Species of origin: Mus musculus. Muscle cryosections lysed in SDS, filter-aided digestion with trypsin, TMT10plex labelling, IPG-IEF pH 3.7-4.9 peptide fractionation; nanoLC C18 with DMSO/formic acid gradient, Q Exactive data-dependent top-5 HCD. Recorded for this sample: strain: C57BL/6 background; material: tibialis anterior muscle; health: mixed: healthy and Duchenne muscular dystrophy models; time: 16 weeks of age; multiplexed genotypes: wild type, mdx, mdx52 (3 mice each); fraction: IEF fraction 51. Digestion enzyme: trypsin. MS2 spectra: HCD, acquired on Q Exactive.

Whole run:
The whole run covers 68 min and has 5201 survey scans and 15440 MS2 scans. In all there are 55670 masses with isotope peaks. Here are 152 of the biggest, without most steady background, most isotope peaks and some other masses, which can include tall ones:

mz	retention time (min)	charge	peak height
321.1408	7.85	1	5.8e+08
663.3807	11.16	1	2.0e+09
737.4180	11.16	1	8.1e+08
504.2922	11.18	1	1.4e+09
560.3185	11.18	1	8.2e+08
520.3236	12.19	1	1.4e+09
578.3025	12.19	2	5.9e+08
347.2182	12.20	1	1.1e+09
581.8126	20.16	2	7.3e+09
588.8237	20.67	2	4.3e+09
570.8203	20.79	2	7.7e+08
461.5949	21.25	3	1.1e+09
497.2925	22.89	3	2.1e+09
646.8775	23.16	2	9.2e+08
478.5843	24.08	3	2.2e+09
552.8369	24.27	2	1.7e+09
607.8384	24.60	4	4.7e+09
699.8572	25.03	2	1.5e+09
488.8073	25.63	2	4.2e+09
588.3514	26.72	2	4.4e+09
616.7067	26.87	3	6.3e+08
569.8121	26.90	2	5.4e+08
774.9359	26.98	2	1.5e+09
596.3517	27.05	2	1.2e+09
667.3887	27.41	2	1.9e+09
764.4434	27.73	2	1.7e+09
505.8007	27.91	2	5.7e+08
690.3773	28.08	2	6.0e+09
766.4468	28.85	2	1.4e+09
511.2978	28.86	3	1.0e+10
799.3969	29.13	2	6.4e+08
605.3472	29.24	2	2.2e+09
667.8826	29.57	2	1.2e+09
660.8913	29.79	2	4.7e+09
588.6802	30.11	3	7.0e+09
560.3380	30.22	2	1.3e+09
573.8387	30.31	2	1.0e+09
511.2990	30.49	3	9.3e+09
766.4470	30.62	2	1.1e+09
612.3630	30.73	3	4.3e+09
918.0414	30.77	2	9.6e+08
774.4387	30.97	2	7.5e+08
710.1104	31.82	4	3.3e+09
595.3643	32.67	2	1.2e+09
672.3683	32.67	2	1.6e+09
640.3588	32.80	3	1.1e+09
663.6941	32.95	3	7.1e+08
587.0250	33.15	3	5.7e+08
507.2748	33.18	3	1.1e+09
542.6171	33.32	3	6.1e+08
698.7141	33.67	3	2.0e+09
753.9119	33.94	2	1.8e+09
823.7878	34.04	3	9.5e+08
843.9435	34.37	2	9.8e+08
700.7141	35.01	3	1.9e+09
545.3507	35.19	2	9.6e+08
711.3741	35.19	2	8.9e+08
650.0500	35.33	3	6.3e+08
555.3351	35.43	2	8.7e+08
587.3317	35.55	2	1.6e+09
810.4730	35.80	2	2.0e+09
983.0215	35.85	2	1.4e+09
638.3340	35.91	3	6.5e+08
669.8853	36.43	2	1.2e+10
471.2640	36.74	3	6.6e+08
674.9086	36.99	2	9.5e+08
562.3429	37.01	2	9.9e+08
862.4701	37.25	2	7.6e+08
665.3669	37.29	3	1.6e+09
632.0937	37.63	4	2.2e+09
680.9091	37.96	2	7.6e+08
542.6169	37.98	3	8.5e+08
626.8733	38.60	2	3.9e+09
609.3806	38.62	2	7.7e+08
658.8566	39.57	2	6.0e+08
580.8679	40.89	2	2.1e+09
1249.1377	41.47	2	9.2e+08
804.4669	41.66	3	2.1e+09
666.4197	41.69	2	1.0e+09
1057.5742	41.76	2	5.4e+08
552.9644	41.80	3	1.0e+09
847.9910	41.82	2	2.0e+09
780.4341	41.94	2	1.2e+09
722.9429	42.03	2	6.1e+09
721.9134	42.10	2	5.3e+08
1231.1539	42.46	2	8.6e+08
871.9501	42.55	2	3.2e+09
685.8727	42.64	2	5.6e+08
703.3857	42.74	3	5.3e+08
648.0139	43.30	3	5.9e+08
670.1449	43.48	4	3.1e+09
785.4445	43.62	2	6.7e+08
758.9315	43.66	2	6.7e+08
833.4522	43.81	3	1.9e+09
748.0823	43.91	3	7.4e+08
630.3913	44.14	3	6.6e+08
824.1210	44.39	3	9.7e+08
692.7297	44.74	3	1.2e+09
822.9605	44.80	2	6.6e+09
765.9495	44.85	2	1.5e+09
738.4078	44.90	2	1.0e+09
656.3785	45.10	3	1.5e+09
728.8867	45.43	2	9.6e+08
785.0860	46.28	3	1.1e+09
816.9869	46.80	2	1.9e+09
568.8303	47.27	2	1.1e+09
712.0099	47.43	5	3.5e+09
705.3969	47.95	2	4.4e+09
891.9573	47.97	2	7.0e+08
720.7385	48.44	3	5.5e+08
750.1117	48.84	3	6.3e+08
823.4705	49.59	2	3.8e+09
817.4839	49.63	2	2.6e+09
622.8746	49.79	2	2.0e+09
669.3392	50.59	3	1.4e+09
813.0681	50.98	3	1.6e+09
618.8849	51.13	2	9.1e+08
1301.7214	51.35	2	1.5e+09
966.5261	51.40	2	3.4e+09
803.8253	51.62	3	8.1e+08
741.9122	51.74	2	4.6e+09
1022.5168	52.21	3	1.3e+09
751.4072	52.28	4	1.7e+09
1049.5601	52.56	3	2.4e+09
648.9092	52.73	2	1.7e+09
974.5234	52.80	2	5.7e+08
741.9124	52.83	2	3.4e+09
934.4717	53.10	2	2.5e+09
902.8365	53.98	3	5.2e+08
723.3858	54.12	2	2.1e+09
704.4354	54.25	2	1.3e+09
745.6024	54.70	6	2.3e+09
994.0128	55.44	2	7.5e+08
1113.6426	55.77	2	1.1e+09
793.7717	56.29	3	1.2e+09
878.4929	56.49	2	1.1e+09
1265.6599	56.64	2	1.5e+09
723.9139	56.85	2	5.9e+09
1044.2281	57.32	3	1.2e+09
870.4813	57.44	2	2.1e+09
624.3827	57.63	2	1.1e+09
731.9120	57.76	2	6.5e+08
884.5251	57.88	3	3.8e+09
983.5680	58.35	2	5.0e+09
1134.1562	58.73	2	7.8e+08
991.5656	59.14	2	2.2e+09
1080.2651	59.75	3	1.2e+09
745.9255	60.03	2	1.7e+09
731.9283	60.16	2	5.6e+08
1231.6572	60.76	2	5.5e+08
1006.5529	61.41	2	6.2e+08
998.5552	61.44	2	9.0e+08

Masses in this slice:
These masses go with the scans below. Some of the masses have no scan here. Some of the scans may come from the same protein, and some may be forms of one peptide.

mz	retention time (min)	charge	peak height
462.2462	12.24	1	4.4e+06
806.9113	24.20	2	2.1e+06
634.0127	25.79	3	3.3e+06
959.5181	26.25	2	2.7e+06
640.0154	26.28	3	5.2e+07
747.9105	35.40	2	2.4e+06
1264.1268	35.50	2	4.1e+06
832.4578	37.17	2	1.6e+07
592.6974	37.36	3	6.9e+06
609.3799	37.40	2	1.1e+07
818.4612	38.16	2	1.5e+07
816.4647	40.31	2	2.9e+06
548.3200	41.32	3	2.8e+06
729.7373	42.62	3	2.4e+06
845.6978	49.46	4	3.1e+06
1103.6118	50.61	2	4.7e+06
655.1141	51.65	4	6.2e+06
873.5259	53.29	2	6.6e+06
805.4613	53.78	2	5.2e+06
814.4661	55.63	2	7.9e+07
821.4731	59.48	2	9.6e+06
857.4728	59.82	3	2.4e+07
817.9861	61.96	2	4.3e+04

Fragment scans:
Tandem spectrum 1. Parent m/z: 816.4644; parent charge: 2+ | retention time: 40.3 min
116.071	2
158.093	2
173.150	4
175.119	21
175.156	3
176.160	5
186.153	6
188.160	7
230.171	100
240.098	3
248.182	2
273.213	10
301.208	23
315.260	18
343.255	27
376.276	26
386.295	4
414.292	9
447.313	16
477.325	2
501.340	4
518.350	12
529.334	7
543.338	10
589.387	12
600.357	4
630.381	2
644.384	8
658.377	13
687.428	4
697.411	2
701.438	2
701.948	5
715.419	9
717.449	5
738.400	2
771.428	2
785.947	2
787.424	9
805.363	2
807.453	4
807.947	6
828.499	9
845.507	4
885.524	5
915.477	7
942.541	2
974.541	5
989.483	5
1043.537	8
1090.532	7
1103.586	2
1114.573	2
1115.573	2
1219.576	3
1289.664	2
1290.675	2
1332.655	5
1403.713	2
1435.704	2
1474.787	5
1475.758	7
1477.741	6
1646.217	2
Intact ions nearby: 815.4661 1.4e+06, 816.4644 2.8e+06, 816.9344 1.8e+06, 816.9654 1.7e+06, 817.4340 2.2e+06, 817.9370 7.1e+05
Candidates, best first:
1) [+229.1629]-LWEEQQAAAK[+229.1629] (0.99)
Fragment annotation:
116.071	2	?
158.093	2	?
173.150	4	?
175.119	21	?
175.156	3	?
176.160	5	?
186.153	6	?
188.160	7	?
230.171	100	tag ion
240.098	3	?
248.182	2	?
273.213	10	?
301.208	23	?
315.260	18	a1
343.255	27	b1
376.276	26	y1
386.295	4	?
414.292	9	?
447.313	16	y2
477.325	2	?
501.340	4	a2
518.350	12	y3
529.334	7	b2
543.338	10	?
589.387	12	y4
600.357	4	?
630.381	2	a3
644.384	8	?
658.377	13	b3
687.428	4	?
697.411	2	?
701.438	2	?
701.948	5	?
715.419	9	?
717.449	5	y5
738.400	2	?
771.428	2	?
785.947	2	?
787.424	9	b4
805.363	2	?
807.453	4	precursor-H2O++
807.947	6	precursor-NH3++
828.499	9	?
845.507	4	y6
885.524	5	?
915.477	7	b5
942.541	2	?
974.541	5	y7
989.483	5	?
1043.537	8	b6
1090.532	7	?
1103.586	2	y8
1114.573	2	b7
1115.573	2	b7 isotope
1219.576	3	?
1289.664	2	y9
1290.675	2	y9 isotope
1332.655	5	?
1403.713	2	?
1435.704	2	?
1474.787	5	?
1475.758	7	?
1477.741	6	?
1646.217	2	?

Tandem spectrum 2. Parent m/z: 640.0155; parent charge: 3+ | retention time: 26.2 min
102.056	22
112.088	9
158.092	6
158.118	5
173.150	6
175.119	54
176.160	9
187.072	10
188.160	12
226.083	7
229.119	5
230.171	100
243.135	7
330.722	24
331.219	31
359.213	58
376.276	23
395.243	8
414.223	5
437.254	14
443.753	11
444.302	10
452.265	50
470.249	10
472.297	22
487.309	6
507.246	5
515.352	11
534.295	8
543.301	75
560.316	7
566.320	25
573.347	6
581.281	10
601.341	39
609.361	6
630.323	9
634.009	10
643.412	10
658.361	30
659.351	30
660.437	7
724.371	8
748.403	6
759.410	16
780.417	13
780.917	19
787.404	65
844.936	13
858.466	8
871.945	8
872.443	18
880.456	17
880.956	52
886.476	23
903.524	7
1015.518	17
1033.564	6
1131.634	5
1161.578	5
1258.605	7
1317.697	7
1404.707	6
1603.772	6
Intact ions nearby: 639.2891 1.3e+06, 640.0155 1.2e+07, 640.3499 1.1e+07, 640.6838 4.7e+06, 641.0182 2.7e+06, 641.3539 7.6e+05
Candidates, best first:
1) [+229.1629]-ELEGEVENEQK[+229.1629]R (0.99)
Fragment annotation:
102.056	22	imm. E
112.088	9	imm. R-NH3
158.092	6	y1-NH3
158.118	5	?
173.150	6	?
175.119	54	y1
176.160	9	?
187.072	10	internal EG
188.160	12	?
226.083	7	?
229.119	5	internal EV
230.171	100	tag ion
243.135	7	internal LE
330.722	24	y3++
331.219	31	a1
359.213	58	b1
376.276	23	?
395.243	8	y4++
414.223	5	?
437.254	14	?
443.753	11	y5-NH3++
444.302	10	a2
452.265	50	y5++
470.249	10	?
472.297	22	b2
487.309	6	?
507.246	5	?
515.352	11	y2-NH3
534.295	8	?
543.301	75	?
560.316	7	?
566.320	25	y7++
573.347	6	a3
581.281	10	?
601.341	39	b3
609.361	6	?
630.323	9	?
634.009	10	precursor-H2O+++
643.412	10	y3-NH3
658.361	30	b4
659.351	30	y9++
660.437	7	y3
724.371	8	?
748.403	6	?
759.410	16	a5
780.417	13	y11++
780.917	19	y11++ isotope
787.404	65	b5
844.936	13	?
858.466	8	?
871.945	8	?
872.443	18	?
880.456	17	?
880.956	52	?
886.476	23	b6
903.524	7	y5
1015.518	17	b7
1033.564	6	?
1131.634	5	y7
1161.578	5	?
1258.605	7	b9
1317.697	7	y9
1404.707	6	?
1603.772	6	?

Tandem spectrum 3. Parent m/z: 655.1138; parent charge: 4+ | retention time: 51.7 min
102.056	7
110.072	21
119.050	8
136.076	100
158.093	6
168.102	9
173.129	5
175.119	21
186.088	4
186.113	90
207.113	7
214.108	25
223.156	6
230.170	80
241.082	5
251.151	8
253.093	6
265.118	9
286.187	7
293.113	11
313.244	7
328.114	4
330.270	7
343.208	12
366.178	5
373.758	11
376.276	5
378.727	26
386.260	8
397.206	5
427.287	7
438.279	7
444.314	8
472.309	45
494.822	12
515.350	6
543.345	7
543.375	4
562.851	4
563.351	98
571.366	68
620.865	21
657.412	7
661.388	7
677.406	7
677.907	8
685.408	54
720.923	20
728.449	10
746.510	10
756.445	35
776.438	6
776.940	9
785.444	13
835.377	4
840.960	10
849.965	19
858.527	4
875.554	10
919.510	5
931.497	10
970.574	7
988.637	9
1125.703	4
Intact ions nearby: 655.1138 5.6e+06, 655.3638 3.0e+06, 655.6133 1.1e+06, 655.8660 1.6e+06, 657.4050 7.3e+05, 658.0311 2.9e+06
Candidates, best first:
1) [+229.1629]-IK[+100.0160]NAYEESLDHLETLK[+229.1629]R (0.90)
Fragment annotation:
102.056	7	imm. E
110.072	21	imm. H
119.050	8	?
136.076	100	imm. Y
158.093	6	y1-NH3
168.102	9	?
173.129	5	?
175.119	21	y1
186.088	4	internal NA
186.113	90	?
207.113	7	?
214.108	25	?
223.156	6	internal HL-CO
230.170	80	tag ion
241.082	5	?
251.151	8	internal HL
253.093	6	internal DH
265.118	9	internal YE-CO
286.187	7	b2++
293.113	11	internal YE
313.244	7	?
328.114	4	?
330.270	7	?
343.208	12	b3++
366.178	5	internal LDH
373.758	11	y4++
376.276	5	?
378.727	26	b4++
386.260	8	?
397.206	5	?
427.287	7	?
438.279	7	y5++
444.314	8	?
472.309	45	?
494.822	12	y6++
515.350	6	y2-NH3
543.345	7	?
543.375	4	a2
562.851	4	?
563.351	98	y7++
571.366	68	b2
620.865	21	y8++
657.412	7	a3
661.388	7	?
677.406	7	y9++
677.907	8	y9++ isotope
685.408	54	b3
720.923	20	y10++
728.449	10	a4
746.510	10	y4
756.445	35	b4
776.438	6	y11-H2O++
776.940	9	y11-H2O++ isotope
785.444	13	y11++
835.377	4	?
840.960	10	y12-H2O++
849.965	19	y12++
858.527	4	y5-NH3
875.554	10	y5
919.510	5	b5
931.497	10	y13++
970.574	7	?
988.637	9	y6
1125.703	4	y7

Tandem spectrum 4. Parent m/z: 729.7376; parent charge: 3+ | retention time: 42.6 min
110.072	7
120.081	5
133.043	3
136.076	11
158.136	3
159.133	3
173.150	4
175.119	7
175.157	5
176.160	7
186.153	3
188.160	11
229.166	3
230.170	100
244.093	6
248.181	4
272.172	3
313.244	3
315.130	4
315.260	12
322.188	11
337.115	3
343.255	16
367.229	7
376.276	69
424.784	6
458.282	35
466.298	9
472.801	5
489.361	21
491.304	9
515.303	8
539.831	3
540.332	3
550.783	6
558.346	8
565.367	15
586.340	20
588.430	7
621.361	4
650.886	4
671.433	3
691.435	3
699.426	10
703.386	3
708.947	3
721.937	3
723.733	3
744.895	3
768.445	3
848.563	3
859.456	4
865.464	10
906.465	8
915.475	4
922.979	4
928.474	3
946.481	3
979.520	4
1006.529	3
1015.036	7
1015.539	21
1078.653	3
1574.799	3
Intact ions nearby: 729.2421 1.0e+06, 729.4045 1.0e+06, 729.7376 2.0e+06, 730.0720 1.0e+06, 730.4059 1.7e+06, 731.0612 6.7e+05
Candidates, best first:
1) [+229.1629]-LDGALC[+57.0215]SYTEK[+229.1629]DK[+229.1629] (0.99)
Fragment annotation:
110.072	7	?
120.081	5	?
133.043	3	imm. C(cam)
136.076	11	imm. Y
158.136	3	?
159.133	3	?
173.150	4	?
175.119	7	?
175.157	5	?
176.160	7	?
186.153	3	?
188.160	11	?
229.166	3	?
230.170	100	tag ion
244.093	6	internal DGA
248.181	4	?
272.172	3	?
313.244	3	?
315.130	4	?
315.260	12	a1
322.188	11	?
337.115	3	?
343.255	16	b1
367.229	7	?
376.276	69	y1
424.784	6	y3++
458.282	35	b2
466.298	9	?
472.801	5	?
489.361	21	?
491.304	9	y2
515.303	8	b3
539.831	3	y5++
540.332	3	y5++ isotope
550.783	6	?
558.346	8	a4
565.367	15	?
586.340	20	b4
588.430	7	?
621.361	4	y6++
650.886	4	?
671.433	3	a5
691.435	3	?
699.426	10	b5
703.386	3	internal TEK[+229.1629]D
708.947	3	?
721.937	3	?
723.733	3	precursor-H2O+++
744.895	3	y8++
768.445	3	?
848.563	3	y3
859.456	4	b6
865.464	10	y11++
906.465	8	b12++
915.475	4	?
922.979	4	y12++
928.474	3	b7-H2O
946.481	3	b7
979.520	4	?
1006.529	3	?
1015.036	7	?
1015.539	21	?
1078.653	3	y5
1574.799	3	?

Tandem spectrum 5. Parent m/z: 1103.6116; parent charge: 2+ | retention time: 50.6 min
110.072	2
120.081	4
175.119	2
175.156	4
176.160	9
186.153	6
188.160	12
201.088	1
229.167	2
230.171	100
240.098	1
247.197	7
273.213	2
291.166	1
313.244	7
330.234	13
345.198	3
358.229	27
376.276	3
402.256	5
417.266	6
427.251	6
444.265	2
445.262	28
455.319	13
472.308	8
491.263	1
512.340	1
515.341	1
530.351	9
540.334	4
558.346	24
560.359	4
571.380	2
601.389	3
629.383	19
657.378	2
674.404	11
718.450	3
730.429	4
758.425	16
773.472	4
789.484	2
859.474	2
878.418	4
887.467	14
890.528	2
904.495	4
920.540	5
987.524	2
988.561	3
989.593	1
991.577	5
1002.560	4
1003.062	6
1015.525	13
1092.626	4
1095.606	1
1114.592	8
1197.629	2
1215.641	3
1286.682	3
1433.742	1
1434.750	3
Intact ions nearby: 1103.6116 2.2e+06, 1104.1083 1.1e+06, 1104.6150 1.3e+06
Candidates, best first:
1) [+229.1629]-QSLAEEQVTAFVNK[+229.1629]PS (0.99)
Fragment annotation:
110.072	2	?
120.081	4	imm. F
175.119	2	?
175.156	4	?
176.160	9	?
186.153	6	?
188.160	12	?
201.088	1	internal AE
229.167	2	?
230.171	100	tag ion
240.098	1	?
247.197	7	?
273.213	2	?
291.166	1	?
313.244	7	?
330.234	13	a1
345.198	3	?
358.229	27	b1
376.276	3	?
402.256	5	?
417.266	6	a2
427.251	6	b2-H2O
444.265	2	?
445.262	28	b2
455.319	13	internal K[+229.1629]P
472.308	8	internal NK[+229.1629]
491.263	1	?
512.340	1	?
515.341	1	?
530.351	9	a3
540.334	4	b3-H2O
558.346	24	b3
560.359	4	y3
571.380	2	internal VNK[+229.1629]
601.389	3	a4
629.383	19	b4
657.378	2	y4-NH3
674.404	11	y4
718.450	3	internal FVNK[+229.1629]
730.429	4	a5
758.425	16	b5
773.472	4	y5
789.484	2	?
859.474	2	a6
878.418	4	?
887.467	14	b6
890.528	2	?
904.495	4	?
920.540	5	y6
987.524	2	a7
988.561	3	?
989.593	1	?
991.577	5	y7
1002.560	4	b14++
1003.062	6	b14++ isotope
1015.525	13	b7
1092.626	4	y8
1095.606	1	?
1114.592	8	b8
1197.629	2	b9-H2O
1215.641	3	b9
1286.682	3	b10
1433.742	1	b11
1434.750	3	?

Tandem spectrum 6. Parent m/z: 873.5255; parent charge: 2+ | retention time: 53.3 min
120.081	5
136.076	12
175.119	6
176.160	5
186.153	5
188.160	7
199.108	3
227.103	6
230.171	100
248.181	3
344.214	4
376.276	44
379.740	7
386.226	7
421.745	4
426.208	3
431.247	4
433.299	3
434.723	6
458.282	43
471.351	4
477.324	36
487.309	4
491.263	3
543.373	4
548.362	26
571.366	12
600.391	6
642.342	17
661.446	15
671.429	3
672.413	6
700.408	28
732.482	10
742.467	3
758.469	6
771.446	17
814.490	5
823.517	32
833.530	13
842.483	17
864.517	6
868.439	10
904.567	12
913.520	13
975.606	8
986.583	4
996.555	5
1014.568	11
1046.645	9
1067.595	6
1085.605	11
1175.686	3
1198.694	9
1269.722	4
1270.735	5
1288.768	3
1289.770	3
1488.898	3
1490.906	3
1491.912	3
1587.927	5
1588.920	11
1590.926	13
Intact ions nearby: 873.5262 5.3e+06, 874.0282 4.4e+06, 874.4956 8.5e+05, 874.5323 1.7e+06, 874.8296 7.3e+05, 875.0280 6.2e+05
Candidates, best first:
1) [+229.1629]-K[+100.0160]LEAAATALATK[+229.1629] (0.90)
Fragment annotation:
120.081	5	?
136.076	12	?
175.119	6	?
176.160	5	?
186.153	5	?
188.160	7	?
199.108	3	?
227.103	6	?
230.171	100	tag ion
248.181	3	?
344.214	4	?
376.276	44	y1
379.740	7	?
386.226	7	?
421.745	4	?
426.208	3	?
431.247	4	?
433.299	3	?
434.723	6	?
458.282	43	b1
471.351	4	?
477.324	36	y2
487.309	4	?
491.263	3	?
543.373	4	a2
548.362	26	y3
571.366	12	b2
600.391	6	?
642.342	17	?
661.446	15	y4
671.429	3	?
672.413	6	a3
700.408	28	b3
732.482	10	y5
742.467	3	?
758.469	6	?
771.446	17	b4
814.490	5	a5
823.517	32	?
833.530	13	y6
842.483	17	b5
864.517	6	precursor-H2O++
868.439	10	?
904.567	12	y7
913.520	13	b6
975.606	8	y8
986.583	4	?
996.555	5	b7-H2O
1014.568	11	b7
1046.645	9	y9
1067.595	6	b8-H2O
1085.605	11	b8
1175.686	3	y10
1198.694	9	b9
1269.722	4	b10
1270.735	5	b10 isotope
1288.768	3	y11
1289.770	3	y11 isotope
1488.898	3	?
1490.906	3	?
1491.912	3	?
1587.927	5	?
1588.920	11	?
1590.926	13	?

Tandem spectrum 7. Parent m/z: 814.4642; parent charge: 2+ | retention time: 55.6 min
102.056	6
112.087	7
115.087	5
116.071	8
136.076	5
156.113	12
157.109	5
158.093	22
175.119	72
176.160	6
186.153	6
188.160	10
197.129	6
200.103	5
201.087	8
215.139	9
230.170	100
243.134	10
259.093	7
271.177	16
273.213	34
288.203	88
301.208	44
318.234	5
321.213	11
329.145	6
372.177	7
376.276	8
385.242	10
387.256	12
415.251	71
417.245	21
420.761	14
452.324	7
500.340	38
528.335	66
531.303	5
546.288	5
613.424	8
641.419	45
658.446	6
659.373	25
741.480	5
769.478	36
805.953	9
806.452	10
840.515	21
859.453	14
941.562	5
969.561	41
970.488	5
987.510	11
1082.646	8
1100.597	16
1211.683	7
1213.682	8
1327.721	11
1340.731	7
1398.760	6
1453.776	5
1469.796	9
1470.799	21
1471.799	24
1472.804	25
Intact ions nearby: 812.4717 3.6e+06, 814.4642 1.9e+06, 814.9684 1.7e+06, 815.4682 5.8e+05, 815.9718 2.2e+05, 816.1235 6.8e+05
Candidates, best first:
1) [+229.1629]-ANLLQAEIEELR (0.99)
Fragment annotation:
102.056	6	imm. E
112.087	7	imm. R-NH3
115.087	5	?
116.071	8	?
136.076	5	?
156.113	12	?
157.109	5	y1-H2O
158.093	22	y1-NH3
175.119	72	y1
176.160	6	?
186.153	6	?
188.160	10	?
197.129	6	?
200.103	5	internal QA
201.087	8	internal AE
215.139	9	internal EI-CO
230.170	100	tag ion
243.134	10	internal EI
259.093	7	internal EE
271.177	16	y2-NH3
273.213	34	a1
288.203	88	y2
301.208	44	b1
318.234	5	?
321.213	11	?
329.145	6	internal QAE
372.177	7	internal EIE
376.276	8	?
385.242	10	?
387.256	12	a2
415.251	71	b2
417.245	21	y3
420.761	14	?
452.324	7	?
500.340	38	a3
528.335	66	b3
531.303	5	?
546.288	5	y4
613.424	8	a4
641.419	45	b4
658.446	6	?
659.373	25	y5
741.480	5	a5
769.478	36	b5
805.953	9	precursor-NH3++
806.452	10	precursor-NH3++ isotope
840.515	21	b6
859.453	14	y7
941.562	5	a7
969.561	41	b7
970.488	5	y8-NH3
987.510	11	y8
1082.646	8	b8
1100.597	16	y9
1211.683	7	b9
1213.682	8	y10
1327.721	11	y11
1340.731	7	b10
1398.760	6	?
1453.776	5	?
1469.796	9	?
1470.799	21	?
1471.799	24	?
1472.804	25	?

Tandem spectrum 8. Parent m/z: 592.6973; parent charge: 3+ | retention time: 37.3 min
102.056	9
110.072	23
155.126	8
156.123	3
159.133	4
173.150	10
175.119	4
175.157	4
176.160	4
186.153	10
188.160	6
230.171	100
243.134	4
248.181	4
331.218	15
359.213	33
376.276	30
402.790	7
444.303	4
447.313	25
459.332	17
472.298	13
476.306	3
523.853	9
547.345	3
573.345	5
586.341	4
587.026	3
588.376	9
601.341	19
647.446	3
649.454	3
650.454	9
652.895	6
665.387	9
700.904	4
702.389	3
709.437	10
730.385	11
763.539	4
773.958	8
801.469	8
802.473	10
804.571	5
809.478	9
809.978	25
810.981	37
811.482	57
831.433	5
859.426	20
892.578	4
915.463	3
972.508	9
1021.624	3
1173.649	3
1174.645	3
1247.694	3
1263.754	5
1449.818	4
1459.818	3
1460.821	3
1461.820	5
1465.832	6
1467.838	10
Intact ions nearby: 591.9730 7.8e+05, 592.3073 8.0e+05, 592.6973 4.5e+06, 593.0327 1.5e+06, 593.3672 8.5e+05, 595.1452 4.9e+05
Candidates, best first:
1) [+229.1629]-Q[+0.9840]LEEEIK[+229.1629]AK[+229.1629] (0.99)
Fragment annotation:
102.056	9	imm. E
110.072	23	?
155.126	8	?
156.123	3	?
159.133	4	?
173.150	10	?
175.119	4	?
175.157	4	?
176.160	4	?
186.153	10	?
188.160	6	?
230.171	100	tag ion
243.134	4	?
248.181	4	?
331.218	15	a1
359.213	33	b1
376.276	30	y1
402.790	7	y3++
444.303	4	a2
447.313	25	y2
459.332	17	y4++
472.298	13	b2
476.306	3	?
523.853	9	y5++
547.345	3	?
573.345	5	a3
586.341	4	?
587.026	3	precursor-NH3+++
588.376	9	y6++
601.341	19	b3
647.446	3	?
649.454	3	?
650.454	9	?
652.895	6	y7++
665.387	9	b7++
700.904	4	b8++
702.389	3	a4
709.437	10	y8++
730.385	11	b4
763.539	4	?
773.958	8	?
801.469	8	?
802.473	10	?
804.571	5	y3
809.478	9	?
809.978	25	?
810.981	37	?
811.482	57	?
831.433	5	a5
859.426	20	b5
892.578	4	?
915.463	3	?
972.508	9	b6
1021.624	3	?
1173.649	3	?
1174.645	3	?
1247.694	3	?
1263.754	5	?
1449.818	4	?
1459.818	3	?
1460.821	3	?
1461.820	5	?
1465.832	6	?
1467.838	10	?

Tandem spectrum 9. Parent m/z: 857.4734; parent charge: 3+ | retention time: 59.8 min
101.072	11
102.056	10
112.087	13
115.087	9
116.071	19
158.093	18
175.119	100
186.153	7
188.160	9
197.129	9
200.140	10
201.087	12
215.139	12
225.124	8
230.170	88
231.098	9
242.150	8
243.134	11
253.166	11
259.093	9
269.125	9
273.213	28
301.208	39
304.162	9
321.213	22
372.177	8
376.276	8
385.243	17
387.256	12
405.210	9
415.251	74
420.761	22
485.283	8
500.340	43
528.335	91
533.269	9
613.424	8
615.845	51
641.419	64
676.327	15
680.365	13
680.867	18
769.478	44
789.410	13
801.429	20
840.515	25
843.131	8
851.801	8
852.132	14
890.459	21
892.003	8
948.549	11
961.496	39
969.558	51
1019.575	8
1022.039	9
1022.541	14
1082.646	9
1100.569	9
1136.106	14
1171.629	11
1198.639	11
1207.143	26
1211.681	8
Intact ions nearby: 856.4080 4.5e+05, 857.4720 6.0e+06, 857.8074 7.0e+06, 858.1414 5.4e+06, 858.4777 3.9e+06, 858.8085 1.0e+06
Against scan 7, this peptide measures about 942.48 Da heavier. Shared peaks include that scan's b3, b4, b5, b6, b7, b8, b9 and y1.
Candidates, best first:
1) [+229.1629]-ANLLQAEIEELRATLE[+14.0157]QTER (0.90)
Fragment annotation:
101.072	11	imm. Q
102.056	10	imm. E
112.087	13	imm. R-NH3
115.087	9	?
116.071	19	?
158.093	18	y1-NH3
175.119	100	y1
186.153	7	?
188.160	9	?
197.129	9	internal TL-H2O
200.140	10	?
201.087	12	internal AE
215.139	12	internal TL
225.124	8	internal EI-H2O
230.170	88	tag ion
231.098	9	internal TE
242.150	8	internal LQ
243.134	11	internal EI
253.166	11	?
259.093	9	internal EE
269.125	9	?
273.213	28	a1
301.208	39	b1
304.162	9	y2
321.213	22	?
372.177	8	internal EIE
376.276	8	?
385.243	17	?
387.256	12	a2
405.210	9	y3
415.251	74	b2
420.761	22	?
485.283	8	?
500.340	43	a3
528.335	91	b3
533.269	9	y4
613.424	8	a4
615.845	51	y10++
641.419	64	b4
676.327	15	y5
680.365	13	y11++
680.867	18	y11++ isotope
769.478	44	b5
789.410	13	y6
801.429	20	y13++
840.515	25	b6
843.131	8	?
851.801	8	precursor-NH3+++
852.132	14	precursor-NH3+++ isotope
890.459	21	y7
892.003	8	?
948.549	11	?
961.496	39	y8
969.558	51	b7
1019.575	8	b16++
1022.039	9	y17++
1022.541	14	y17++ isotope
1082.646	9	b8
1100.569	9	y9-NH3
1136.106	14	?
1171.629	11	?
1198.639	11	b19++
1207.143	26	?
1211.681	8	b9

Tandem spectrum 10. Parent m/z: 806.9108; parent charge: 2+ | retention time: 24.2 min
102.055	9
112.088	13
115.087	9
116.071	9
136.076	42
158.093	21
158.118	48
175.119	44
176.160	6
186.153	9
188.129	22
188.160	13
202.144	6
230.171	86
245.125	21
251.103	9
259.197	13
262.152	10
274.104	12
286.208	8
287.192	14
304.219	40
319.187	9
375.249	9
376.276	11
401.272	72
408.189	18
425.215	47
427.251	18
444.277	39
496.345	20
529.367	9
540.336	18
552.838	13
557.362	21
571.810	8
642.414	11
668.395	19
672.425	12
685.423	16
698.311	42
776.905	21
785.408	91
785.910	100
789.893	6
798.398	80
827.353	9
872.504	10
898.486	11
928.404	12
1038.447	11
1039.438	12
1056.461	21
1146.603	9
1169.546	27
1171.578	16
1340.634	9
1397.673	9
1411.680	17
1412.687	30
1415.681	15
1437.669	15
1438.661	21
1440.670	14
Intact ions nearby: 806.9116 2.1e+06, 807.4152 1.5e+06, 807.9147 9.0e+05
Candidates, best first:
1) [+229.1629]-GR[+0.9840]LQTESGEYSR (0.90)
Fragment annotation:
102.055	9	imm. E
112.088	13	imm. R-NH3
115.087	9	?
116.071	9	?
136.076	42	imm. Y
158.093	21	y1-NH3
158.118	48	?
175.119	44	y1
176.160	6	?
186.153	9	?
188.129	22	?
188.160	13	?
202.144	6	?
230.171	86	tag ion
245.125	21	y2-NH3
251.103	9	internal YS
259.197	13	a1
262.152	10	y2
274.104	12	internal ESG
286.208	8	?
287.192	14	b1
304.219	40	?
319.187	9	?
375.249	9	?
376.276	11	?
401.272	72	?
408.189	18	y3-NH3
425.215	47	y3
427.251	18	b2-NH3
444.277	39	b2
496.345	20	?
529.367	9	a3
540.336	18	b3-NH3
552.838	13	?
557.362	21	b3
571.810	8	?
642.414	11	?
668.395	19	b4-NH3
672.425	12	?
685.423	16	b4
698.311	42	y6
776.905	21	?
785.408	91	?
785.910	100	?
789.893	6	?
798.398	80	precursor-NH3++
827.353	9	y7
872.504	10	?
898.486	11	b6-NH3
928.404	12	y8
1038.447	11	y9-H2O
1039.438	12	y9-NH3
1056.461	21	y9
1146.603	9	?
1169.546	27	y10
1171.578	16	b9-NH3
1340.634	9	?
1397.673	9	?
1411.680	17	?
1412.687	30	?
1415.681	15	?
1437.669	15	?
1438.661	21	?
1440.670	14	?

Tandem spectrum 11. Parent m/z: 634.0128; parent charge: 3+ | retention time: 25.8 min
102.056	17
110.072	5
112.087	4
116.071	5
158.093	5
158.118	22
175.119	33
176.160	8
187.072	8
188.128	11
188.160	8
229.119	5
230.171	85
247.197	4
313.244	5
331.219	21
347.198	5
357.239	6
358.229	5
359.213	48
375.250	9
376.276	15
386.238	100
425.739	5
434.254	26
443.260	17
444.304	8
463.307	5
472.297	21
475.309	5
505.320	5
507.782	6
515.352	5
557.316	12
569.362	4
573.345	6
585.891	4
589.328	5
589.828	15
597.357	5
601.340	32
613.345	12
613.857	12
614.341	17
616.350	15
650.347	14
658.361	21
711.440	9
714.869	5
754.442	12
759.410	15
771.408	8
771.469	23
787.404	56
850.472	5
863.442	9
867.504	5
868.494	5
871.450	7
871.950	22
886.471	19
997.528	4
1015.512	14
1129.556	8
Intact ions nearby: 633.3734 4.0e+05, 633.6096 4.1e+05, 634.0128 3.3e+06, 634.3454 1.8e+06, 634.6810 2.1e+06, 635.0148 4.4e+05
Compared with scan 2, the neutral mass is about 18.01 Da lighter. Recurring here: that scan's b1, b2, b3, b4, b5, b6, b7 and y1. Shifted by that mass, divided by the ion's charge: scan 2's y4++ to 386.238, y5++ to 443.260, y7++ to 557.316, y9++ to 650.347, y11++ to 771.408.
Candidates, best first:
1) [+229.1629]-ELEGEVENE[-18.0106]QK[+229.1629]R (0.90)
Fragment annotation:
102.056	17	imm. E
110.072	5	?
112.087	4	imm. R-NH3
116.071	5	?
158.093	5	y1-NH3
158.118	22	?
175.119	33	y1
176.160	8	?
187.072	8	internal EG
188.128	11	?
188.160	8	?
229.119	5	internal EV
230.171	85	tag ion
247.197	4	?
313.244	5	?
331.219	21	a1
347.198	5	?
357.239	6	?
358.229	5	?
359.213	48	b1
375.250	9	?
376.276	15	?
386.238	100	y4++
425.739	5	?
434.254	26	y5-H2O++
443.260	17	y5++
444.304	8	a2
463.307	5	?
472.297	21	b2
475.309	5	?
505.320	5	?
507.782	6	y6++
515.352	5	y2-NH3
557.316	12	y7++
569.362	4	?
573.345	6	a3
585.891	4	?
589.328	5	?
589.828	15	?
597.357	5	internal E[-18.0106]QK[+229.1629]
601.340	32	b3
613.345	12	?
613.857	12	?
614.341	17	?
616.350	15	?
650.347	14	y9++
658.361	21	b4
711.440	9	?
714.869	5	y10++
754.442	12	y4-NH3
759.410	15	a5
771.408	8	y11++
771.469	23	y4
787.404	56	b5
850.472	5	?
863.442	9	?
867.504	5	y5-H2O
868.494	5	?
871.450	7	?
871.950	22	?
886.471	19	b6
997.528	4	y6-NH3
1015.512	14	b7
1129.556	8	b8

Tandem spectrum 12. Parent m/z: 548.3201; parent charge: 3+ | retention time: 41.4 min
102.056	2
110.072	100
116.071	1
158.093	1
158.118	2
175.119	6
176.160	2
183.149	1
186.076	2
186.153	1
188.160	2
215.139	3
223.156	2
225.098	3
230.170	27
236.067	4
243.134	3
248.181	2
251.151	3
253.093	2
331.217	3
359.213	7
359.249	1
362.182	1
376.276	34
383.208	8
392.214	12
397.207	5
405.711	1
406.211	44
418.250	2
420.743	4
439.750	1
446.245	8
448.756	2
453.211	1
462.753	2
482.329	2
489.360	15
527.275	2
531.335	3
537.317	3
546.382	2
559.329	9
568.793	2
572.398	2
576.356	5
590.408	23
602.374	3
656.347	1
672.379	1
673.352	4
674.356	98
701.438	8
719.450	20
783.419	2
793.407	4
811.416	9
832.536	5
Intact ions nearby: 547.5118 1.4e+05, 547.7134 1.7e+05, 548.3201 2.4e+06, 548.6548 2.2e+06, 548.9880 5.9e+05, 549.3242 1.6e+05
Candidates, best first:
1) [+229.1629]-ESLDHLETLK[+229.1629] (0.99)
Fragment annotation:
102.056	2	imm. E
110.072	100	imm. H
116.071	1	?
158.093	1	?
158.118	2	?
175.119	6	?
176.160	2	?
183.149	1	?
186.076	2	?
186.153	1	?
188.160	2	?
215.139	3	internal TL
223.156	2	internal HL-CO
225.098	3	internal DH-CO
230.170	27	tag ion
236.067	4	?
243.134	3	internal LE
248.181	2	?
251.151	3	internal HL
253.093	2	internal DH
331.217	3	a1
359.213	7	b1
359.249	1	y1-NH3
362.182	1	?
376.276	34	y1
383.208	8	?
392.214	12	?
397.207	5	b5-H2O++
405.711	1	?
406.211	44	b5++
418.250	2	a2
420.743	4	?
439.750	1	?
446.245	8	b2
448.756	2	?
453.211	1	internal SLDH
462.753	2	b6++
482.329	2	?
489.360	15	y2
527.275	2	b7++
531.335	3	a3
537.317	3	?
546.382	2	?
559.329	9	b3
568.793	2	b8-H2O++
572.398	2	y3-H2O
576.356	5	?
590.408	23	y3
602.374	3	?
656.347	1	b4-H2O
672.379	1	?
673.352	4	?
674.356	98	b4
701.438	8	y4-H2O
719.450	20	y4
783.419	2	a5
793.407	4	b5-H2O
811.416	9	b5
832.536	5	y5

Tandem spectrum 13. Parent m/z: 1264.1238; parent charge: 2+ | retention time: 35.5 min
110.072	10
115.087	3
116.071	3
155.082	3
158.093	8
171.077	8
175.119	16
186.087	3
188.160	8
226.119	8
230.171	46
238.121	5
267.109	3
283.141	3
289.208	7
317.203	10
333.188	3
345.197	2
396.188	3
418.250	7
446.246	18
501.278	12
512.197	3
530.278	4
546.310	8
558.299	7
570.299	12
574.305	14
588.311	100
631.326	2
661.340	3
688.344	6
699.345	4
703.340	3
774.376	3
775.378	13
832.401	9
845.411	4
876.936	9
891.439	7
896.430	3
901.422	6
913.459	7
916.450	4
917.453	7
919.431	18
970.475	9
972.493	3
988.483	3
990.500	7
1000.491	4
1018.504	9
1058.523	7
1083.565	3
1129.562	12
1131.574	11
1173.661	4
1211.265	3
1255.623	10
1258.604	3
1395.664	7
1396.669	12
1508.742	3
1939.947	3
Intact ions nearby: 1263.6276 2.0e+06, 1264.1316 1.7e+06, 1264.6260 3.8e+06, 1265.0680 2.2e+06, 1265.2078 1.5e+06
Candidates, best first:
1) [+229.1629]-SEQSNGSVLHEAAAAAADSPAGTR at M+1 (0.99)
Fragment annotation:
110.072	10	imm. H
115.087	3	?
116.071	3	?
155.082	3	?
158.093	8	y1-NH3
171.077	8	?
175.119	16	y1
186.087	3	?
188.160	8	?
226.119	8	internal PAG
230.171	46	tag ion
238.121	5	?
267.109	3	internal HE
283.141	3	?
289.208	7	a1
317.203	10	b1
333.188	3	y3
345.197	2	?
396.188	3	?
418.250	7	a2
446.246	18	b2
501.278	12	y5
512.197	3	?
530.278	4	?
546.310	8	a3
558.299	7	?
570.299	12	y6-H2O
574.305	14	b3
588.311	100	y6
631.326	2	?
661.340	3	b4
688.344	6	?
699.345	4	?
703.340	3	y7
774.376	3	y8
775.378	13	b5
832.401	9	b6
845.411	4	y9
876.936	9	b16++
891.439	7	a7
896.430	3	?
901.422	6	b7-H2O
913.459	7	?
916.450	4	y10
917.453	7	y10 isotope
919.431	18	b7
970.475	9	?
972.493	3	?
988.483	3	?
990.500	7	a8
1000.491	4	b8-H2O
1018.504	9	b8
1058.523	7	y12
1083.565	3	?
1129.562	12	y13
1131.574	11	?
1173.661	4	?
1211.265	3	?
1255.623	10	?
1258.604	3	y14
1395.664	7	y15
1396.669	12	y15 isotope
1508.742	3	y16
1939.947	3	?

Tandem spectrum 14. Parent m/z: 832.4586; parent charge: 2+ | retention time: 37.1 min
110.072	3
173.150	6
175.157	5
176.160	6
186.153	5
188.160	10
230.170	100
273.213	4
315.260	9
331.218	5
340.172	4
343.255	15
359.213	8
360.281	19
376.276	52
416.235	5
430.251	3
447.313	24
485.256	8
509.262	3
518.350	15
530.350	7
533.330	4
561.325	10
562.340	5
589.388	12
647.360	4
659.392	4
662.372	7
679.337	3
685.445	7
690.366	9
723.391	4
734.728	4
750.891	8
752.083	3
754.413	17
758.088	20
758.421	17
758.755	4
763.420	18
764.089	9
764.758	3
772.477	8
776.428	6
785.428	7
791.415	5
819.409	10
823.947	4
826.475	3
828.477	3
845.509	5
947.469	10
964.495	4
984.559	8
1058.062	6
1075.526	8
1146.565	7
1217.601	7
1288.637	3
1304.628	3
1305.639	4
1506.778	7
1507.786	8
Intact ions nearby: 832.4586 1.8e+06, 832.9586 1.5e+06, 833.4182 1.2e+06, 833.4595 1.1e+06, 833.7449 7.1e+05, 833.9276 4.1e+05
Compared with scan 1, this peptide measures about 31.99 Da heavier. Recurring here: that scan's b1, y1, y2, y3, y4 and y6. Moved by the same mass: that scan's b2 to 561.325, b3 to 690.366, b4 to 819.409, b5 to 947.469, b6 to 1075.526.
Candidates, best first:
1) [+229.1629]-LW[+31.9898]EEQQAAAK[+229.1629] (0.90)
Fragment annotation:
110.072	3	?
173.150	6	?
175.157	5	?
176.160	6	?
186.153	5	?
188.160	10	?
230.170	100	tag ion
273.213	4	?
315.260	9	a1
331.218	5	?
340.172	4	?
343.255	15	b1
359.213	8	?
360.281	19	?
376.276	52	y1
416.235	5	?
430.251	3	?
447.313	24	y2
485.256	8	?
509.262	3	?
518.350	15	y3
530.350	7	?
533.330	4	a2
561.325	10	b2
562.340	5	?
589.388	12	y4
647.360	4	?
659.392	4	?
662.372	7	a3
679.337	3	?
685.445	7	?
690.366	9	b3
723.391	4	?
734.728	4	?
750.891	8	?
752.083	3	?
754.413	17	?
758.088	20	?
758.421	17	?
758.755	4	?
763.420	18	?
764.089	9	?
764.758	3	?
772.477	8	?
776.428	6	?
785.428	7	?
791.415	5	a4
819.409	10	b4
823.947	4	precursor-NH3++
826.475	3	?
828.477	3	y6-NH3
845.509	5	y6
947.469	10	b5
964.495	4	?
984.559	8	?
1058.062	6	?
1075.526	8	b6
1146.565	7	b7
1217.601	7	b8
1288.637	3	b9
1304.628	3	y9-NH3
1305.639	4	y9-NH3 isotope
1506.778	7	?
1507.786	8	?

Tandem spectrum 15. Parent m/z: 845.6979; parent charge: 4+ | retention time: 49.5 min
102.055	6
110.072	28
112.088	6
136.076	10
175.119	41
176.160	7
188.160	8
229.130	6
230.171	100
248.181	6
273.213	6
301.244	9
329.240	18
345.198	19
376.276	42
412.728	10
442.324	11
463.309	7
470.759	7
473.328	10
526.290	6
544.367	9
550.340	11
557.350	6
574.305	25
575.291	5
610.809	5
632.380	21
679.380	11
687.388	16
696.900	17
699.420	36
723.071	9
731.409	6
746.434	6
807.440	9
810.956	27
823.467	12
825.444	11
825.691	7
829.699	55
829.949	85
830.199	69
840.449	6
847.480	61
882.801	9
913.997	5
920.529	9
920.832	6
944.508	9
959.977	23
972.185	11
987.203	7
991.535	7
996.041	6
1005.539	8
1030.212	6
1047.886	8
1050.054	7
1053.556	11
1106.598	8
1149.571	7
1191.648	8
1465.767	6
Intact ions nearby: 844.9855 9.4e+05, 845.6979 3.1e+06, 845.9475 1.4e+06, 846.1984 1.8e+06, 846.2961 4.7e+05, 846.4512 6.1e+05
Candidates, best first:
1) [+229.1629]-DTQLHLDD[-18.0106]ALRGQEDLK[+229.1629]EQLAM[+15.9949]VER (0.20)
2) [+229.1629]-DTQLHLD[-18.0106]DALRGQEDLK[+229.1629]EQLAM[+15.9949]VER (0.20)
3) something unlisted (0.60)
Fragment annotation for the leading candidate:
102.055	6	imm. E
110.072	28	imm. H
112.088	6	imm. R-NH3
136.076	10	?
175.119	41	y1
176.160	7	?
188.160	8	?
229.130	6	?
230.171	100	tag ion
248.181	6	?
273.213	6	?
301.244	9	?
329.240	18	?
345.198	19	b1
376.276	42	?
412.728	10	b5++
442.324	11	?
463.309	7	?
470.759	7	?
473.328	10	?
526.290	6	y11+++
544.367	9	?
550.340	11	?
557.350	6	?
574.305	25	b3
575.291	5	b8++
610.809	5	b9++
632.380	21	?
679.380	11	?
687.388	16	b4
696.900	17	?
699.420	36	?
723.071	9	?
731.409	6	?
746.434	6	?
807.440	9	?
810.956	27	?
823.467	12	?
825.444	11	?
825.691	7	?
829.699	55	precursor-CH4SO++++
829.949	85	precursor-CH4SO++++ isotope
830.199	69	precursor-CH4SO++++ 2nd isotope
840.449	6	?
847.480	61	?
882.801	9	b19+++
913.997	5	?
920.529	9	?
920.832	6	?
944.508	9	?
959.977	23	b15++
972.185	11	?
987.203	7	?
991.535	7	?
996.041	6	?
1005.539	8	?
1030.212	6	?
1047.886	8	?
1050.054	7	?
1053.556	11	?
1106.598	8	?
1149.571	7	b8
1191.648	8	?
1465.767	6	?

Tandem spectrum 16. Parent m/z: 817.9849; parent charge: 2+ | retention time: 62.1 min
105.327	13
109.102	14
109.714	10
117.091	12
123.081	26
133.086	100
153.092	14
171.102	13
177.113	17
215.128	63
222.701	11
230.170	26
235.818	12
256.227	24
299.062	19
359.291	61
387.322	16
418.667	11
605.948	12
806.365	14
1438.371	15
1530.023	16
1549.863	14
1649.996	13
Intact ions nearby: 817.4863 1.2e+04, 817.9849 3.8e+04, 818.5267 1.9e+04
Candidates, best first: none found

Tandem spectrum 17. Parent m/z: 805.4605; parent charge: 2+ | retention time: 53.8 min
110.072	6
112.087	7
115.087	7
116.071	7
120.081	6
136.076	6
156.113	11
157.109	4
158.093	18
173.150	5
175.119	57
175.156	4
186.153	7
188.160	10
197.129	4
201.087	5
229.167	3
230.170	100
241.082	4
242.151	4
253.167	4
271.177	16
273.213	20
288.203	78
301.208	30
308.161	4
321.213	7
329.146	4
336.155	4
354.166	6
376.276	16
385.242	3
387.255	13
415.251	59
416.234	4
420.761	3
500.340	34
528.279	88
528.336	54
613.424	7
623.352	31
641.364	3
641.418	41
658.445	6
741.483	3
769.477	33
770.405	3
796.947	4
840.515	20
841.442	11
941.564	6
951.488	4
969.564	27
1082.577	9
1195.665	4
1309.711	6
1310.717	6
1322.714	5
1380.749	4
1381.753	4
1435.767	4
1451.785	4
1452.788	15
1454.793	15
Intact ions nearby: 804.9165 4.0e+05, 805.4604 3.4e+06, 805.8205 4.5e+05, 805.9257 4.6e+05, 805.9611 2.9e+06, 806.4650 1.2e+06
Candidates, best first:
1) [+229.1629]-ANLLQAEIEE[-18.0106]LR (0.45)
2) [+229.1629]-ANLLQAEIE[-18.0106]ELR (0.45)
Fragment annotation for the leading candidate:
110.072	6	?
112.087	7	imm. R-NH3
115.087	7	?
116.071	7	?
120.081	6	?
136.076	6	?
156.113	11	?
157.109	4	y1-H2O
158.093	18	y1-NH3
173.150	5	?
175.119	57	y1
175.156	4	?
186.153	7	?
188.160	10	?
197.129	4	?
201.087	5	internal AE
229.167	3	?
230.170	100	tag ion
241.082	4	internal EE[-18.0106]
242.151	4	internal LQ
253.167	4	?
271.177	16	y2-NH3
273.213	20	a1
288.203	78	y2
301.208	30	b1
308.161	4	?
321.213	7	?
329.146	4	internal QAE
336.155	4	internal IEE[-18.0106]-H2O
354.166	6	internal IEE[-18.0106]
376.276	16	?
385.242	3	?
387.255	13	a2
415.251	59	b2
416.234	4	?
420.761	3	?
500.340	34	a3
528.279	88	y4
528.336	54	b3
613.424	7	a4
623.352	31	y5-H2O
641.364	3	y5
641.418	41	b4
658.445	6	?
741.483	3	a5
769.477	33	b5
770.405	3	y6
796.947	4	precursor-NH3++
840.515	20	b6
841.442	11	y7
941.564	6	a7
951.488	4	y8-H2O
969.564	27	b7
1082.577	9	y9
1195.665	4	y10
1309.711	6	y11
1310.717	6	y11 isotope
1322.714	5	b10
1380.749	4	?
1381.753	4	?
1435.767	4	?
1451.785	4	?
1452.788	15	?
1454.793	15	?

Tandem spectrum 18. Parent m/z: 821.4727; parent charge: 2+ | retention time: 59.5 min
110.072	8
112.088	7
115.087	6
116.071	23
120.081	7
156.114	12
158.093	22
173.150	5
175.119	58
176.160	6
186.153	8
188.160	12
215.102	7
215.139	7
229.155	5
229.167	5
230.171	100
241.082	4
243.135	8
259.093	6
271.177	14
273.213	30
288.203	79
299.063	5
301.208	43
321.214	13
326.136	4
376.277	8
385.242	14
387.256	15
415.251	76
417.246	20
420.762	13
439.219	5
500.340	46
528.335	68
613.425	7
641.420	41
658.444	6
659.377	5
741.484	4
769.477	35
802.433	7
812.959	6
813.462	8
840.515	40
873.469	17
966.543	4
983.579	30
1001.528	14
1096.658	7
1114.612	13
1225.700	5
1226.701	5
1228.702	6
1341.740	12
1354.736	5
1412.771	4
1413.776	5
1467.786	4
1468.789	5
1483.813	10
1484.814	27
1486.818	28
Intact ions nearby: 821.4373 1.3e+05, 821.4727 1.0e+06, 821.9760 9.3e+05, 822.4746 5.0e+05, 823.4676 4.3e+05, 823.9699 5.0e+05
Against scan 7, this peptide measures about 14.02 Da heavier. Recurring here: scan 7's b3, b4, b5, b6, y1, y2, y3 and y5. Shifted by that mass: scan 7's b7 to 983.579, b8 to 1096.658, b9 to 1225.700, b10 to 1354.736, y7 to 873.469.
Candidates, best first:
1) [+229.1629]-ANLLQAE[+14.0157]IEELR (0.90)
Fragment annotation:
110.072	8	?
112.088	7	imm. R-NH3
115.087	6	?
116.071	23	?
120.081	7	?
156.114	12	?
158.093	22	y1-NH3
173.150	5	?
175.119	58	y1
176.160	6	?
186.153	8	?
188.160	12	?
215.102	7	internal AE[+14.0157]
215.139	7	internal IE-CO
229.155	5	?
229.167	5	?
230.171	100	tag ion
241.082	4	internal EE-H2O
243.135	8	internal IE
259.093	6	internal EE
271.177	14	y2-NH3
273.213	30	a1
288.203	79	y2
299.063	5	?
301.208	43	b1
321.214	13	?
326.136	4	?
376.277	8	?
385.242	14	?
387.256	15	a2
415.251	76	b2
417.246	20	y3
420.762	13	?
439.219	5	?
500.340	46	a3
528.335	68	b3
613.425	7	a4
641.420	41	b4
658.444	6	?
659.377	5	y5
741.484	4	a5
769.477	35	b5
802.433	7	y6
812.959	6	precursor-NH3++
813.462	8	precursor-NH3++ isotope
840.515	40	b6
873.469	17	y7
966.543	4	b7-NH3
983.579	30	b7
1001.528	14	y8
1096.658	7	b8
1114.612	13	y9
1225.700	5	b9
1226.701	5	b9 isotope
1228.702	6	?
1341.740	12	y11
1354.736	5	b10
1412.771	4	?
1413.776	5	?
1467.786	4	?
1468.789	5	?
1483.813	10	?
1484.814	27	?
1486.818	28	?

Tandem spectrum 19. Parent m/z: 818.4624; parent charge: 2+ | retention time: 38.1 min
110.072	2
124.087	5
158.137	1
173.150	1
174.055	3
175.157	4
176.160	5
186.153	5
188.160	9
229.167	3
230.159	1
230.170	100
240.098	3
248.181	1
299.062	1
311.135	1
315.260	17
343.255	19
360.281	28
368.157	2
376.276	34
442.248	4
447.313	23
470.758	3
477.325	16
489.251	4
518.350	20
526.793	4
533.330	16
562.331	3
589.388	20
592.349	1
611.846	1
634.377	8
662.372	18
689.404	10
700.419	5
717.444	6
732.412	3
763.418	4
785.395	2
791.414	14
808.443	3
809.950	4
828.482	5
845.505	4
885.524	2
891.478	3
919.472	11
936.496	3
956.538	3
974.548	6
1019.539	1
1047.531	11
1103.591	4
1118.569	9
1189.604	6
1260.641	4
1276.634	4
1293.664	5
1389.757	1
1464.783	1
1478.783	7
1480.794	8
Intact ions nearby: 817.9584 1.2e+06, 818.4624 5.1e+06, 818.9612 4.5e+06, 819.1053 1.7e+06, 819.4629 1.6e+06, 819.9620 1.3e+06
Against scan 1, this peptide measures about 4.00 Da heavier. Shared peaks include that scan's y1, y2, y3, y4, y5, y6, y7 and y8. Moved by the same mass: that scan's b2 to 533.330, b3 to 662.372, b4 to 791.414, b5 to 919.472, b6 to 1047.531.
Candidates, best first:
1) [+229.1629]-LW[+3.9949]EEQQAAAK[+229.1629] (0.90)
Fragment annotation:
110.072	2	?
124.087	5	?
158.137	1	?
173.150	1	?
174.055	3	?
175.157	4	?
176.160	5	?
186.153	5	?
188.160	9	?
229.167	3	?
230.159	1	?
230.170	100	tag ion
240.098	3	?
248.181	1	?
299.062	1	?
311.135	1	?
315.260	17	a1
343.255	19	b1
360.281	28	?
368.157	2	?
376.276	34	y1
442.248	4	?
447.313	23	y2
470.758	3	?
477.325	16	?
489.251	4	?
518.350	20	y3
526.793	4	?
533.330	16	b2
562.331	3	?
589.388	20	y4
592.349	1	?
611.846	1	?
634.377	8	a3
662.372	18	b3
689.404	10	?
700.419	5	y5-NH3
717.444	6	y5
732.412	3	?
763.418	4	a4
785.395	2	?
791.414	14	b4
808.443	3	?
809.950	4	precursor-NH3++
828.482	5	y6-NH3
845.505	4	y6
885.524	2	?
891.478	3	a5
919.472	11	b5
936.496	3	?
956.538	3	y7-H2O
974.548	6	y7
1019.539	1	a6
1047.531	11	b6
1103.591	4	y8
1118.569	9	b7
1189.604	6	b8
1260.641	4	b9
1276.634	4	y9-NH3
1293.664	5	y9
1389.757	1	?
1464.783	1	?
1478.783	7	?
1480.794	8	?

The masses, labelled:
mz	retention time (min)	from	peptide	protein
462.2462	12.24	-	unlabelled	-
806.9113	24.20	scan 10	[+229.1629]-GR[+0.9840]LQTESGEYSR	Myh1
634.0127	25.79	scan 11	[+229.1629]-ELEGEVENE[-18.0106]QK[+229.1629]R	Myh1 (or a close relative)
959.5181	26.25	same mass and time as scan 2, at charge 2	[+229.1629]-ELEGEVENEQK[+229.1629]R	Myh1 (or a close relative)
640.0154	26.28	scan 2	[+229.1629]-ELEGEVENEQK[+229.1629]R	Myh1 (or a close relative)
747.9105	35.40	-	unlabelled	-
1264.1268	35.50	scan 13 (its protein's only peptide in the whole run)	[+229.1629]-SEQSNGSVLHEAAAAAADSPAGTR at M+1	Jph1 (rests on one peptide)
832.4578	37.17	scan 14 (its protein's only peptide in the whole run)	[+229.1629]-LW[+31.9898]EEQQAAAK[+229.1629]	Prkcsh (rests on one peptide)
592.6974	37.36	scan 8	[+229.1629]-Q[+0.9840]LEEEIK[+229.1629]AK[+229.1629]	Myh1
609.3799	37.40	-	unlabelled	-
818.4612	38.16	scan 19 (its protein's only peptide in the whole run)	[+229.1629]-LW[+3.9949]EEQQAAAK[+229.1629]	Prkcsh (rests on one peptide)
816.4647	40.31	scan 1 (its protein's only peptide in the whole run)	[+229.1629]-LWEEQQAAAK[+229.1629]	Prkcsh (rests on one peptide)
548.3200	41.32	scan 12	[+229.1629]-ESLDHLETLK[+229.1629]	Myh1
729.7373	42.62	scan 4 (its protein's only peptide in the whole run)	[+229.1629]-LDGALC[+57.0215]SYTEK[+229.1629]DK[+229.1629]	Upp1 (rests on one peptide)
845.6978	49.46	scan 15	[+229.1629]-DTQLHLDD[-18.0106]ALRGQEDLK[+229.1629]EQLAM[+15.9949]VER (only a guess)	Myh1 (or a close relative), if the peptide is right
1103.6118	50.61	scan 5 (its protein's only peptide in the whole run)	[+229.1629]-QSLAEEQVTAFVNK[+229.1629]PS	Jph1 (rests on one peptide)
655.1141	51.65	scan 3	[+229.1629]-IK[+100.0160]NAYEESLDHLETLK[+229.1629]R	Myh1
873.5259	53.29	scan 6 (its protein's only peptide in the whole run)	[+229.1629]-K[+100.0160]LEAAATALATK[+229.1629]	Rpl4 (rests on one peptide)
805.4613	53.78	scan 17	[+229.1629]-ANLLQAEIEE[-18.0106]LR (site uncertain)	Myh1 (or a close relative)
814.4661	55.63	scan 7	[+229.1629]-ANLLQAEIEELR	Myh1 (or a close relative)
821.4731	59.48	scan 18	[+229.1629]-ANLLQAE[+14.0157]IEELR	Myh1 (or a close relative)
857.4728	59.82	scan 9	[+229.1629]-ANLLQAEIEELRATLE[+14.0157]QTER	Myh1 (or a close relative)
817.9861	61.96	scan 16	unlabelled	-

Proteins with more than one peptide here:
- Scans 2, 3, 7, 8, 9, 10, 11, 12, 17 and 18: 7 peptides of Myosin-1 (Myh1, Q5SX40). These scans cover residues 1285-1296, 1325-1333, 1491-1507, 1685-1704 and 1828-1839 of its 1942 residues. 3 of the peptides could also come from a close relative. Scan 15 may belong here too.
- Scans 5 and 13: 2 peptides of Junctophilin-1 (Jph1, Q9ET80). These scans cover residues 168-191 and 500-515 of its 660 residues.